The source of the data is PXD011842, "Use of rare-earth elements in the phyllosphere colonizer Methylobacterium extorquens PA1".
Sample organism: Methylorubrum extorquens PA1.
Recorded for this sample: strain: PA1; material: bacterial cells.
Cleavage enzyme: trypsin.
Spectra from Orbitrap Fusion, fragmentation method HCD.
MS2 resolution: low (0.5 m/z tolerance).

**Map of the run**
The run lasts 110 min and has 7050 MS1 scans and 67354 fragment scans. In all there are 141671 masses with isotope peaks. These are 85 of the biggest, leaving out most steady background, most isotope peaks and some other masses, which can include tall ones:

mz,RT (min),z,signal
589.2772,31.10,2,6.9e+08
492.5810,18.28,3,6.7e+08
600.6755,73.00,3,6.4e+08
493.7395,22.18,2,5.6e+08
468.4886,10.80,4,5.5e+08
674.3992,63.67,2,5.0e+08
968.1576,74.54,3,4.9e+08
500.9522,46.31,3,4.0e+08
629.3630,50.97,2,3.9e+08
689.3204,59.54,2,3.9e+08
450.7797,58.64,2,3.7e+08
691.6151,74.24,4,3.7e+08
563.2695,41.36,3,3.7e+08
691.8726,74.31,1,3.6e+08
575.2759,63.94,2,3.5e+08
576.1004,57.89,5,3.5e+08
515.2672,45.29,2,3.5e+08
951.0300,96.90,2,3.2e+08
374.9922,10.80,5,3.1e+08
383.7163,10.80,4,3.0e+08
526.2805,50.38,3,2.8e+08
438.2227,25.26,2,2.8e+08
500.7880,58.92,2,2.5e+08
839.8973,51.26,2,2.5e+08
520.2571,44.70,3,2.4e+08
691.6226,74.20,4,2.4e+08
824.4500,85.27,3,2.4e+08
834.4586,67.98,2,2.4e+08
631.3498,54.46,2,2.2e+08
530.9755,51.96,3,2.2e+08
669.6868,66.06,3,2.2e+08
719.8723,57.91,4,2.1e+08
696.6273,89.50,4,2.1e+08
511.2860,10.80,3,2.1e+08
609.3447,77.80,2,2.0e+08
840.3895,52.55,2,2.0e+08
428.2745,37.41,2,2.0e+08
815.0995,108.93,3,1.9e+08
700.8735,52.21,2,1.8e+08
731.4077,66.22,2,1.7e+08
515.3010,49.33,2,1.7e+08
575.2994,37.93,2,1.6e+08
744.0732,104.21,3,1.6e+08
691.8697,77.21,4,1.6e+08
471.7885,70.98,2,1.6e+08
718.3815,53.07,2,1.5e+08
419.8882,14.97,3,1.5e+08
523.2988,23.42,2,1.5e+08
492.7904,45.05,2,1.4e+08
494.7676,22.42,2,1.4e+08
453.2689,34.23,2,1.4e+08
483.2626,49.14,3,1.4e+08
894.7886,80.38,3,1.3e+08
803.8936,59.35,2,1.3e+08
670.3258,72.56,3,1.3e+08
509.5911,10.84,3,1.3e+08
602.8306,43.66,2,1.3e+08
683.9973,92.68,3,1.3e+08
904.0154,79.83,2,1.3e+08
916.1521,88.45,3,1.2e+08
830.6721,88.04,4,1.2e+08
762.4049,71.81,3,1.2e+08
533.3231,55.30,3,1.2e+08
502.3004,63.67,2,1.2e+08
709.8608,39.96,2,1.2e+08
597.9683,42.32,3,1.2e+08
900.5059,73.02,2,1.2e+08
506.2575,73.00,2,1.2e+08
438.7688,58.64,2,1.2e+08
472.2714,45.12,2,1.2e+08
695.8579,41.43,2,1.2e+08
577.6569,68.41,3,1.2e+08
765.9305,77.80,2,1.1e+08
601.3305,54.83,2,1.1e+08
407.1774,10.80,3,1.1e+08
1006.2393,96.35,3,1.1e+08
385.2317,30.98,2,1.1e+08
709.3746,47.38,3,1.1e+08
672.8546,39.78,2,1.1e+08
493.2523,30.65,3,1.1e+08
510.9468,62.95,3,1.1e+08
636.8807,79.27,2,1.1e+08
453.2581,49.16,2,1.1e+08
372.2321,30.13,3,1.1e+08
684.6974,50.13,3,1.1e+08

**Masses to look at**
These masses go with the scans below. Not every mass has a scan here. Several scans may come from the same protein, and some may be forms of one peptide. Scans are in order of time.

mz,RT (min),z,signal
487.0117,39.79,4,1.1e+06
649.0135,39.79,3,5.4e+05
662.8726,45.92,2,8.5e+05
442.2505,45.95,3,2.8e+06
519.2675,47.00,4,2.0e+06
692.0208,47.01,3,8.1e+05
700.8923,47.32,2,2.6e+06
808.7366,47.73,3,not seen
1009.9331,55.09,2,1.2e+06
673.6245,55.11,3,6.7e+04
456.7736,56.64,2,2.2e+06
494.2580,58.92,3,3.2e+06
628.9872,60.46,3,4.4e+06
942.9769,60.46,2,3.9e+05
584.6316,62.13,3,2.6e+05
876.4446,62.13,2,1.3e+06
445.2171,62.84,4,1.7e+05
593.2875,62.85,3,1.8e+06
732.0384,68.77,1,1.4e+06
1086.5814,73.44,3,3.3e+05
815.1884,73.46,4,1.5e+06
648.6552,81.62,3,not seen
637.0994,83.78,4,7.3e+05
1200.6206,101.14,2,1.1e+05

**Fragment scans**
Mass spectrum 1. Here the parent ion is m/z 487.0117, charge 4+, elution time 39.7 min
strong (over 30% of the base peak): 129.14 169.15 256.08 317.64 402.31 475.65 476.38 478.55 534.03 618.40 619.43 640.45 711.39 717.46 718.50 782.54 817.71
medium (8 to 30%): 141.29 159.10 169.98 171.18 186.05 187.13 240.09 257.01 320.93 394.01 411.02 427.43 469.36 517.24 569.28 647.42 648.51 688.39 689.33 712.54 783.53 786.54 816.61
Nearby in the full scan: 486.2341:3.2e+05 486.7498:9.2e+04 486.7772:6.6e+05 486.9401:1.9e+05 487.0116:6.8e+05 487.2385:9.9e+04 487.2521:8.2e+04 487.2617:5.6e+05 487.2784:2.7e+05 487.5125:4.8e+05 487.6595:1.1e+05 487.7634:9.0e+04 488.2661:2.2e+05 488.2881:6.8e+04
Proposed peptide: TIHVTLQSDPAAAATGHVR - high, 90%
From: RND efflux transporter, MFP subunit (cliA, A0A2N9AKB4, Methylorubrum extorquens)
What each peak is: 411.02 (y3) | 569.28 (y5) | 640.45 (y6) | 320.93 (y6^2) | 711.39 (y7) | 782.54 (y8) | 427.43 (y9^2) | 475.65 (y10^2) | 317.64 (y10^3) | 256.08 (y2-H2O) | 647.42 (b6-H2O) | 187.13 (a2) | 712.54 (y7 iso1) | 783.53 (y8 iso1)

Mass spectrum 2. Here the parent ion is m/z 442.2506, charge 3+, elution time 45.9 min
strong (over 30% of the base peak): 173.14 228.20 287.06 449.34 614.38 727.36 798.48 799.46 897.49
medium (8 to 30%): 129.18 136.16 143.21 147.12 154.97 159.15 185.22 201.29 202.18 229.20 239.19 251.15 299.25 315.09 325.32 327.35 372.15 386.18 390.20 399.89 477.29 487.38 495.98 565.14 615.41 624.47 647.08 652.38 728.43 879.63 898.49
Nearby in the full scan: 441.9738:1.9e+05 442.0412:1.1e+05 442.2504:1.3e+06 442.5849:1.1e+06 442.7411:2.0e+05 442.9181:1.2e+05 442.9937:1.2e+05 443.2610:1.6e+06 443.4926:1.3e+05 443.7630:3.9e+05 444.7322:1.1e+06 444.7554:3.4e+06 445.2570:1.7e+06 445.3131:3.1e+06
Proposed peptide: LSGGIVAIHSGWK - very high, 99%
From: Ubiquinone/menaquinone biosynthesis C-methyltransferase UbiE (ubiE, B7L2M9, Methylorubrum extorquens)
What each peak is: 147.12 (y1) | 390.20 (y3) | 477.29 (y4) | 239.19 (y4^2) | 614.38 (y5) | 727.36 (y6) | 798.48 (y7) | 399.89 (y7^2) | 897.49 (y8) | 449.34 (y8^2) | 201.29 (b2) | 129.18 (y1-H2O) | 372.15 (y3-H2O) | 173.14 (a2) | 159.15 (immonium W) | 615.41 (y5 iso1) | 728.43 (y6 iso1) | 799.46 (y7 iso1) | 898.49 (y8 iso1)

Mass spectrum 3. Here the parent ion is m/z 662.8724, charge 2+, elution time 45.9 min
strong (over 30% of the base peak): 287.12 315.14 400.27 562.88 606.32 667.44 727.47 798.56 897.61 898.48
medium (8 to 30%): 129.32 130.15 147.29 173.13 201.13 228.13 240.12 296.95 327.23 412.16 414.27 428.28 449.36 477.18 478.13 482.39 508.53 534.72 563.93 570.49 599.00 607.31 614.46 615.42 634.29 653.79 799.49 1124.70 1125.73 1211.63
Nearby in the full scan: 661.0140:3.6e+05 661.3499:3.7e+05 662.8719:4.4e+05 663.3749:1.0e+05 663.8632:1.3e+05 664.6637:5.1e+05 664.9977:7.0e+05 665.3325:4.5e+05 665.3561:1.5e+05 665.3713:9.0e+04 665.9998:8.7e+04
Same neutral mass as scan 2, in a different charge state and at about the same time. Recurring here: that scan's b2, y1, y4, y5, y6, y7, y8 and y8^2.
Proposed peptide: LSGGIVAIHSGWK - very high, 99%
From: Ubiquinone/menaquinone biosynthesis C-methyltransferase UbiE (ubiE, B7L2M9, Methylorubrum extorquens)
What each peak is: 147.29 (y1) | 477.18 (y4) | 614.46 (y5) | 727.47 (y6) | 798.56 (y7) | 897.61 (y8) | 449.36 (y8^2) | 534.72 (y10^2) | 1124.70 (y11) | 562.88 (y11^2) | 1211.63 (y12) | 606.32 (y12^2) | 201.13 (b2) | 315.14 (b4) | 428.28 (b5) | 240.12 (b3-H2O) | 173.13 (a2) | 287.12 (a4) | 653.79 (parent-H2O^2) | 615.42 (y5 iso1) | 799.49 (y7 iso1) | 898.48 (y8 iso1) | 1125.73 (y11 iso1)

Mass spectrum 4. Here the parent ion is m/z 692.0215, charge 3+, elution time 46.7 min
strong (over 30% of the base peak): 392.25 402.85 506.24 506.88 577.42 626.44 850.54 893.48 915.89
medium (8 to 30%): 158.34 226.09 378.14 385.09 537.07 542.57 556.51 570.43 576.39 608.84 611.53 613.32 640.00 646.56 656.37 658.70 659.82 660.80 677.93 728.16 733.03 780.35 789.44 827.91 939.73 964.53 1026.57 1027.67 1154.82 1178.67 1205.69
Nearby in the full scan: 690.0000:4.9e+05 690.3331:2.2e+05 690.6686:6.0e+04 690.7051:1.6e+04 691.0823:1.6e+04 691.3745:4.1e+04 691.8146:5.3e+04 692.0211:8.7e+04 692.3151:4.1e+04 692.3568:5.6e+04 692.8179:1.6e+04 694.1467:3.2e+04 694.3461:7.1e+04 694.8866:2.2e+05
Proposed peptide: TRPYQHLDVAGGTGDIAFR - high, 90%
From: Ubiquinone/menaquinone biosynthesis C-methyltransferase UbiE (ubiE, B7L2M9, Methylorubrum extorquens)
What each peak is: 506.24 (y4) | 893.48 (y9) | 964.53 (y10) | 1178.67 (y12) | 658.70 (y18^3) | 392.25 (b6^2) | 646.56 (y13^2 or b5)

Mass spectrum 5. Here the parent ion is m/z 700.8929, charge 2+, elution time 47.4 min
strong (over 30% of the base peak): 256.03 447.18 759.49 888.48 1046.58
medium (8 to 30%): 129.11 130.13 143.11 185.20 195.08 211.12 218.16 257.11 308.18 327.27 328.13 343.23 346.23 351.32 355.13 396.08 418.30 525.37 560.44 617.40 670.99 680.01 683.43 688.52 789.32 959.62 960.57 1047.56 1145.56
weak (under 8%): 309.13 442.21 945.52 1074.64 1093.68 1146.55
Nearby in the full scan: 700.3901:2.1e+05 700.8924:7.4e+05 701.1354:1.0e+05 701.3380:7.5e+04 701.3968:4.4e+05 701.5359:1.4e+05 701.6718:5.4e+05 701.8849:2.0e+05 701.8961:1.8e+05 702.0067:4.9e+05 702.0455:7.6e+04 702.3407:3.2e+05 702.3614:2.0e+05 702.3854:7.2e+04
Proposed peptide: AALVSAEAQLTQAK - very high, 99%
From: RND efflux transporter, MFP subunit (cliA, A0A2N9AKB4, Methylorubrum extorquens)
What each peak is: 218.16 (y2) | 346.23 (y3) | 447.18 (y4) | 560.44 (y5) | 688.52 (y6) | 759.49 (y7) | 888.48 (y8) | 959.62 (y9) | 1046.58 (y10) | 1145.56 (y11) | 143.11 (b2) | 256.03 (b3) | 355.13 (b4) | 442.21 (b5) | 129.11 (y1-H2O) | 327.27 (a4) | 960.57 (y9 iso1) | 1047.56 (y10 iso1) | 1146.55 (y11 iso1)

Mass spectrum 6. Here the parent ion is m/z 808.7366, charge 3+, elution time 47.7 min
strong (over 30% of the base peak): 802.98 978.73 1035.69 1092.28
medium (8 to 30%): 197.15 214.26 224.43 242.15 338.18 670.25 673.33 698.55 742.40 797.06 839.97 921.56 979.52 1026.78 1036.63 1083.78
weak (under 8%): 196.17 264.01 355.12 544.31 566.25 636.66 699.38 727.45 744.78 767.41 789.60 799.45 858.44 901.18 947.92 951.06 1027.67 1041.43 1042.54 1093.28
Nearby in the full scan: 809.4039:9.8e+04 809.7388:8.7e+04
Proposed peptide: QLINGGYTTRPSYDNAEQQLR - very high, 99%
From: RND efflux transporter, MFP subunit (cliA, A0A2N9AKB4, Methylorubrum extorquens)
What each peak is: 544.31 (y4) | 673.33 (y5) | 858.44 (y7) | 789.60 (y13^2) | 839.97 (y14^2) | 921.56 (y15^2) | 978.73 (y17^2) | 1035.69 (y18^2) | 1092.28 (y19^2) | 242.15 (b2) | 355.12 (b3) | 727.45 (y6-NH3) | 338.18 (b3-NH3) | 566.25 (b6-NH3) | 214.26 (a2) | 1026.78 (y18-H2O^2 or y18-NH3^2) | 802.98 (parent-H2O^3)

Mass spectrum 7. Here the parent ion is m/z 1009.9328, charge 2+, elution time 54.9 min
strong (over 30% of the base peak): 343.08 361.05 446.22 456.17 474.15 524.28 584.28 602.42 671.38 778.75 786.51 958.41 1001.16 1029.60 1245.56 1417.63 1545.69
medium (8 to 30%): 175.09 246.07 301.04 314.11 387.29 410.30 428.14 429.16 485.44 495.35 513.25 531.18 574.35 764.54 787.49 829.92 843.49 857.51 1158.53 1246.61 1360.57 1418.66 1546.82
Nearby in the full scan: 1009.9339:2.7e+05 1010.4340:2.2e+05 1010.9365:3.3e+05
Proposed peptide: SGTDIGAGDSEATADFGYER - very high, 99%
From: Ubiquinone/menaquinone biosynthesis C-methyltransferase UbiE (ubiE, B7L2M9, Methylorubrum extorquens)
What each peak is: 175.09 (y1) | 524.28 (y4) | 671.38 (y5) | 786.51 (y6) | 857.51 (y7) | 958.41 (y8) | 1029.60 (y9) | 1158.53 (y10) | 1245.56 (y11) | 1360.57 (y12) | 1417.63 (y13) | 1545.69 (y15) | 829.92 (y16^2) | 246.07 (b3) | 361.05 (b4) | 474.15 (b5) | 531.18 (b6) | 602.42 (b7) | 764.54 (y15-H2O^2) | 343.08 (b4-H2O) | 456.17 (b5-H2O) | 513.25 (b6-H2O) | 584.28 (b7-H2O) | 843.49 (b10-H2O) | 446.22 (a5) | 574.35 (a7) | 1001.16 (parent-H2O^2) | 787.49 (y6 iso1) | 1246.61 (y11 iso1) | 1418.66 (y13 iso1) | 1546.82 (y15 iso1)

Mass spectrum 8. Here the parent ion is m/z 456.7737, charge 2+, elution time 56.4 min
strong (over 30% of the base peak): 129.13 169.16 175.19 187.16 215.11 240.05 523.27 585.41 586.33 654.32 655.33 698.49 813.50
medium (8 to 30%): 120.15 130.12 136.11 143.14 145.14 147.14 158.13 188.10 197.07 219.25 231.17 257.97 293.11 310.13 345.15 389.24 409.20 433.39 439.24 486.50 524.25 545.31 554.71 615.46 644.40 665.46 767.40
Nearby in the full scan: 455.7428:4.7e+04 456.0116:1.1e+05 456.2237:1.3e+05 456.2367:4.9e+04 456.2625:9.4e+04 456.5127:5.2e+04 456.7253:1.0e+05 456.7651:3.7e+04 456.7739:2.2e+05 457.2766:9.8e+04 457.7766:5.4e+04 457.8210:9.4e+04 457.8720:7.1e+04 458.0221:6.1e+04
Proposed peptide: VDLPVLEK - very high, 99%
From: Ubiquinone/menaquinone biosynthesis C-methyltransferase UbiE (ubiE, B7L2M9, Methylorubrum extorquens)
What each peak is: 147.14 (y1) | 389.24 (y3) | 585.41 (y5) | 293.11 (y5^2) | 698.49 (y6) | 813.50 (y7) | 215.11 (b2) | 129.13 (y1-H2O) | 197.07 (b2-H2O) | 310.13 (b3-H2O) | 187.16 (a2) | 586.33 (y5 iso1)

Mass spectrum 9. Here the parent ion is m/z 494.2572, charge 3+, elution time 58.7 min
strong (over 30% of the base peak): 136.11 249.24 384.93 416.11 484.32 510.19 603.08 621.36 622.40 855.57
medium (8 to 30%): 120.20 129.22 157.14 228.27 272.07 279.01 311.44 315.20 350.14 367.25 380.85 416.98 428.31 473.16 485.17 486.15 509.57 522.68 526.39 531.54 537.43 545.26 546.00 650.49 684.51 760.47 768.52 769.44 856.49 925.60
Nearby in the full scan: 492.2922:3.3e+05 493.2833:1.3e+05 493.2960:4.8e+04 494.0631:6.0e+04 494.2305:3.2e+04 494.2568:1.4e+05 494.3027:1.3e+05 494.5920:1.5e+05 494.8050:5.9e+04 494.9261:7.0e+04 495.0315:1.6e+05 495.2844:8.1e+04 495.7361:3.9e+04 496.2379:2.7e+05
Proposed peptide: IYDAYSFHVIPR - very high, 99%
From: Ubiquinone/menaquinone biosynthesis C-methyltransferase UbiE (ubiE, B7L2M9, Methylorubrum extorquens)
What each peak is: 272.07 (y2) | 484.32 (y4) | 621.36 (y5) | 311.44 (y5^2) | 768.52 (y6) | 384.93 (y6^2) | 855.57 (y7) | 428.31 (y7^2) | 510.19 (y8^2) | 545.26 (y9^2) | 603.08 (y10^2) | 684.51 (y11^2) | 157.14 (y1-H2O) | 367.25 (y3-H2O) | 249.24 (a2) | 120.20 (immonium F) | 136.11 (immonium Y) | 485.17 (y4 iso1) | 856.49 (y7 iso1)

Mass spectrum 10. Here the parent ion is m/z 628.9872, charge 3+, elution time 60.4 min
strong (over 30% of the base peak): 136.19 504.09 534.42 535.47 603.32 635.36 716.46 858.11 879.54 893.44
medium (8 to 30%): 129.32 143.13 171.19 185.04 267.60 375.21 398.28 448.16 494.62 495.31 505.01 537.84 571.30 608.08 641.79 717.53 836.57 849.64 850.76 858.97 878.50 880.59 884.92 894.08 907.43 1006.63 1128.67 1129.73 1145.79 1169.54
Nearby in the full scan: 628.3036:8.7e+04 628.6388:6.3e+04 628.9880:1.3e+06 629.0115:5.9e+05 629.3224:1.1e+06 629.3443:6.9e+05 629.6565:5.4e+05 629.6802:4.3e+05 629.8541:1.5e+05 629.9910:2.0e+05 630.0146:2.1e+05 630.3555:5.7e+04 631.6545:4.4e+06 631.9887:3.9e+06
Proposed peptide: VAGDRESYQYLVESIR - very high, 99%
From: Ubiquinone/menaquinone biosynthesis C-methyltransferase UbiE (ubiE, B7L2M9, Methylorubrum extorquens)
What each peak is: 375.21 (y3) | 603.32 (y5) | 716.46 (y6) | 879.54 (y7) | 858.11 (y14^2) | 893.44 (y15^2) | 171.19 (b2) | 878.50 (b8) | 1006.63 (b9) | 1169.54 (b10) | 641.79 (b11^2) | 143.13 (a2) | 136.19 (immonium Y) | 717.53 (y6 iso1) | 880.59 (y7 iso1)

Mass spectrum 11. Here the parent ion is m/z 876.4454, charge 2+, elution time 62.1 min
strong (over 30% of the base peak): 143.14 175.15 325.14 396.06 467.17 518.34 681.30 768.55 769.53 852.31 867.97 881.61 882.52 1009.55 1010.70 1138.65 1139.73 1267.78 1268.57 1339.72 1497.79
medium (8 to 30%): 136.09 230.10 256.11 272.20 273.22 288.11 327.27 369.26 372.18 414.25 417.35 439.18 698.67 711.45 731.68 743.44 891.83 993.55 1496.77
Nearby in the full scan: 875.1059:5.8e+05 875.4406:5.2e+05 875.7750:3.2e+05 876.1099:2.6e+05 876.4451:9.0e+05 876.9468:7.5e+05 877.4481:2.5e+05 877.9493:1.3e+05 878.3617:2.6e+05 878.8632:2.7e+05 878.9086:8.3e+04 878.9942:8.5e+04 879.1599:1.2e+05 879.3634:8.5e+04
Proposed peptide: AALGTAEEQLSYTELR - very high, 99%
From: RND efflux transporter, MFP subunit (cliA, A0A2N9AKB4, Methylorubrum extorquens)
What each peak is: 175.15 (y1) | 288.11 (y2) | 417.35 (y3) | 518.34 (y4) | 681.30 (y5) | 768.55 (y6) | 881.61 (y7) | 1009.55 (y8) | 1138.65 (y9) | 1267.78 (y10) | 1496.77 (y13) | 143.14 (b2) | 256.11 (b3) | 414.25 (b5) | 743.44 (b8) | 711.45 (y12-H2O^2) | 467.17 (b6-H2O) | 136.09 (immonium Y) | 882.52 (y7 iso1) | 1010.70 (y8 iso1)

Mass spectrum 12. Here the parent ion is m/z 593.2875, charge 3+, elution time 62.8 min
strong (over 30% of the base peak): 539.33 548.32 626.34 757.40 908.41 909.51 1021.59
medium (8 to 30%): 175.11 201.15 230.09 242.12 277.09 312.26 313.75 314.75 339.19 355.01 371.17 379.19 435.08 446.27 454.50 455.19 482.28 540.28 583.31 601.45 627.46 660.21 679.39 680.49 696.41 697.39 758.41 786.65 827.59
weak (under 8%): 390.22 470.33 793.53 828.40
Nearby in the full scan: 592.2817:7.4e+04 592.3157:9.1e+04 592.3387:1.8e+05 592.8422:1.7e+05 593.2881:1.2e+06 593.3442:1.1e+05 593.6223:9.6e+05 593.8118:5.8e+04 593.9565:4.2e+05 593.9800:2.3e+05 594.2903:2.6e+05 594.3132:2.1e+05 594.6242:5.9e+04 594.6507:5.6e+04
Proposed peptide: RYDLMNDLMSGGLHR - very high, 99%
From: Ubiquinone/menaquinone biosynthesis C-methyltransferase UbiE (ubiE, B7L2M9, Methylorubrum extorquens)
What each peak is: 175.11 (y1) | 312.26 (y2) | 482.28 (y4) | 539.33 (y5) | 626.34 (y6) | 313.75 (y6^2) | 757.40 (y7) | 379.19 (y7^2) | 548.32 (b4) | 679.39 (b5) | 908.41 (b7) | 455.19 (b7^2) | 1021.59 (b8) | 540.28 (y5 iso1) | 627.46 (y6 iso1) | 680.49 (b5 iso1) | 758.41 (y7 iso1) | 909.51 (b7 iso1)

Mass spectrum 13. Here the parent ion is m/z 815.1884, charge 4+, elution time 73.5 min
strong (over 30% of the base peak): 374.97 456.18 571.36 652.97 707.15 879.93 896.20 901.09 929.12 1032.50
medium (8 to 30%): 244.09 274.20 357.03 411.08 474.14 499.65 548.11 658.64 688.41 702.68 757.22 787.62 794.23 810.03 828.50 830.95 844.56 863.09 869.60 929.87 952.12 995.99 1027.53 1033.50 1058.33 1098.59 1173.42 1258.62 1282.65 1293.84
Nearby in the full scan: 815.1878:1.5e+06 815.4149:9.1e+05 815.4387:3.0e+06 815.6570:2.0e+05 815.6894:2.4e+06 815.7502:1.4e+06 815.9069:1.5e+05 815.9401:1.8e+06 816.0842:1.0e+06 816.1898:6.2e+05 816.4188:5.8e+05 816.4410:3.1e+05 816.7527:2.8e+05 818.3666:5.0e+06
Proposed peptide: SGETVVVAGIQFLRPGQHVALAAQDAAPEPTK - high, 90%
From: RND efflux transporter, MFP subunit (cliA, A0A2N9AKB4, Methylorubrum extorquens)
What each peak is: 571.36 (y5) | 828.50 (y8) | 1027.53 (y10) | 1098.59 (y11) | 1282.65 (y13) | 901.09 (y18^2) | 652.97 (y19^3) | 1173.42 (y22^2) | 1258.62 (y24^2) | 1293.84 (y25^2) | 863.09 (y25^3) | 896.20 (y26^3) | 274.20 (b3) | 374.97 (b4) | 357.03 (b4-H2O or y7^2) | 456.18 (b5-H2O or y4-H2O) | 474.14 (y4 or b5) | 929.12 (y27^3 or b28^3)

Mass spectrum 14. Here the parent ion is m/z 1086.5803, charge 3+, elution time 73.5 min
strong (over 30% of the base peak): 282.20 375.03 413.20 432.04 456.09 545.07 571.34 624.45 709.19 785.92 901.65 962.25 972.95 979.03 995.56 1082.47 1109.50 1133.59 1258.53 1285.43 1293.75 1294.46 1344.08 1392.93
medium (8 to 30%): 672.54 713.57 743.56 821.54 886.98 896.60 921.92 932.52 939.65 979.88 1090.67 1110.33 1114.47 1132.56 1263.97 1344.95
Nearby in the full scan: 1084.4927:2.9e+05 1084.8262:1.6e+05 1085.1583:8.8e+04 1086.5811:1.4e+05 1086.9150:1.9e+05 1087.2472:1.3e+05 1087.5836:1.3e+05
The same neutral mass as scan 13, at another charge and at about the same time. The peaks in common include that scan's b4, y5, y24^2 and y25^2.
Proposed peptide: SGETVVVAGIQFLRPGQHVALAAQDAAPEPTK - high, 90%
From: RND efflux transporter, MFP subunit (cliA, A0A2N9AKB4, Methylorubrum extorquens)
What each peak is: 571.34 (y5) | 713.57 (y7) | 979.03 (y19^2) | 1109.50 (y21^2) | 1258.53 (y24^2) | 1293.75 (y25^2) | 962.25 (y28^3) | 995.56 (y29^3) | 375.03 (b4) | 672.54 (b7) | 743.56 (b8) | 1344.08 (b27^2) | 1392.93 (y27^2 or b28^2)

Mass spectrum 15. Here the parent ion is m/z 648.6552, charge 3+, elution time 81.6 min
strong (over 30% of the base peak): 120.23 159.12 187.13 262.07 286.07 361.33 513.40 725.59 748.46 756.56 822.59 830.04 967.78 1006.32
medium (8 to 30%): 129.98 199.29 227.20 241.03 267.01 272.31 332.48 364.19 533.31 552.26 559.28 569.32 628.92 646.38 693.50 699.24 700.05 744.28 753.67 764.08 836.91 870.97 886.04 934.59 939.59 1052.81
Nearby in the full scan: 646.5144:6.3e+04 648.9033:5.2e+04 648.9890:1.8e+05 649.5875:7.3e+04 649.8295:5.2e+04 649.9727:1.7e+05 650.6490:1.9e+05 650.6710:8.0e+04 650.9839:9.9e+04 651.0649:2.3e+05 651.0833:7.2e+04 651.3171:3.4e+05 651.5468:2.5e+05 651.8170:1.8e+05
Proposed peptide: DAVFNVYEALTAHPPGDK - very high, 99%
From: RND efflux transporter, MFP subunit (cliA, A0A2N9AKB4, Methylorubrum extorquens)
What each peak is: 262.07 (y2) | 513.40 (y5) | 361.33 (y7^2) | 822.59 (y8) | 699.24 (y13^2) | 756.56 (y14^2) | 830.04 (y15^2) | 187.13 (b2) | 286.07 (b3) | 646.38 (b6) | 159.12 (a2) | 120.23 (immonium F)

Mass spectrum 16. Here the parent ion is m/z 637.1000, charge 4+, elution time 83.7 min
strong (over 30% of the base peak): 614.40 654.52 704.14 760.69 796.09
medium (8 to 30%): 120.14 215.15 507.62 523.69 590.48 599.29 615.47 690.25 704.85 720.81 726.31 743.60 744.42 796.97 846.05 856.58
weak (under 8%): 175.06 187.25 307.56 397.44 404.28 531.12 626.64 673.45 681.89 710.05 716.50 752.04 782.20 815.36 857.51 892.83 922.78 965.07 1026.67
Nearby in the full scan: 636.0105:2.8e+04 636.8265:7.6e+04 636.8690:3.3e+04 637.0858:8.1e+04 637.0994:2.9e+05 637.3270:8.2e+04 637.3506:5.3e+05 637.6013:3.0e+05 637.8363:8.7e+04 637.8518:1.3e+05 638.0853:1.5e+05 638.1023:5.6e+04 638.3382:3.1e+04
Proposed peptide: RVEVGDHVTADQVLAVLEPLTQR - very high, 99%
From: RND efflux transporter, MFP subunit (cliA, A0A2N9AKB4, Methylorubrum extorquens)
What each peak is: 175.06 (y1) | 404.28 (y3) | 614.40 (y5) | 743.60 (y6) | 856.58 (y7) | 1026.67 (y9) | 397.44 (b7^2) | 590.48 (b11^2) | 654.52 (b12^2) | 704.14 (b13^2) | 760.69 (b14^2) | 507.62 (b14^3) | 796.09 (b15^2) | 531.12 (b15^3) | 726.31 (y6-NH3) | 615.47 (y5 iso1) | 857.51 (y7 iso1)

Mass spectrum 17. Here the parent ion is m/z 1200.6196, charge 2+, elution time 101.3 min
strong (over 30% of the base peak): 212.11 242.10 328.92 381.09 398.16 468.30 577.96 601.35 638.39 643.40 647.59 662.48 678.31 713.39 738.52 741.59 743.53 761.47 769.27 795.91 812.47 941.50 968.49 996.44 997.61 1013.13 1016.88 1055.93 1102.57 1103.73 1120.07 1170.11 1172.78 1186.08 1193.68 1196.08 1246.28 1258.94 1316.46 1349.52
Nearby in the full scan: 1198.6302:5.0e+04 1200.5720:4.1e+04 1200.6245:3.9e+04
Proposed peptide: unassigned

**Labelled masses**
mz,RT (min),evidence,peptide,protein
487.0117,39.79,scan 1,TIHVTLQSDPAAAATGHVR,cliA
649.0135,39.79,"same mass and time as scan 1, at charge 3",TIHVTLQSDPAAAATGHVR,cliA
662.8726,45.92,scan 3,LSGGIVAIHSGWK,ubiE
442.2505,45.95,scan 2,LSGGIVAIHSGWK,ubiE
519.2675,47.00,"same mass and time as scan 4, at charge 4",TRPYQHLDVAGGTGDIAFR,ubiE
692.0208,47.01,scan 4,TRPYQHLDVAGGTGDIAFR,ubiE
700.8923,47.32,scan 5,AALVSAEAQLTQAK,cliA
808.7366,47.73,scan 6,QLINGGYTTRPSYDNAEQQLR,cliA
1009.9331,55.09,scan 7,SGTDIGAGDSEATADFGYER,ubiE
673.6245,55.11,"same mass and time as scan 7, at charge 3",SGTDIGAGDSEATADFGYER,ubiE
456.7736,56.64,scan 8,VDLPVLEK,ubiE
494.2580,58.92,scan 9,IYDAYSFHVIPR,ubiE
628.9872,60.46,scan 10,VAGDRESYQYLVESIR,ubiE
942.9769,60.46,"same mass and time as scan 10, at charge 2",VAGDRESYQYLVESIR,ubiE
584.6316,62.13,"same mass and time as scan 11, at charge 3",AALGTAEEQLSYTELR,cliA
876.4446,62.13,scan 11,AALGTAEEQLSYTELR,cliA
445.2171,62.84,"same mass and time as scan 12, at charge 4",RYDLMNDLMSGGLHR,ubiE
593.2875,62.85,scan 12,RYDLMNDLMSGGLHR,ubiE
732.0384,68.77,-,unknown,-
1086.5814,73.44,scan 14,SGETVVVAGIQFLRPGQHVALAAQDAAPEPTK,cliA
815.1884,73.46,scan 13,SGETVVVAGIQFLRPGQHVALAAQDAAPEPTK,cliA
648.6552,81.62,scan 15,DAVFNVYEALTAHPPGDK,cliA
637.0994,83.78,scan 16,RVEVGDHVTADQVLAVLEPLTQR,cliA
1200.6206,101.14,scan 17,unknown,-

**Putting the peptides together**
- Scans 1, 5, 6, 11, 13, 14, 15 and 16: 7 peptides of RND efflux transporter, MFP subunit (cliA, A0A2N9AKB4, Methylorubrum extorquens). These scans cover residues 88-110, 118-131, 139-159, 170-185, 219-255 and 348-379 of its 387 residues.
- Scans 2, 3, 4, 7, 8, 9, 10 and 12: 7 peptides of Ubiquinone/menaquinone biosynthesis C-methyltransferase UbiE (ubiE, B7L2M9, Methylorubrum extorquens). These scans cover residues 2-21, 41-55, 70-88, 181-200, 205-220 and 245-257 of its 259 residues.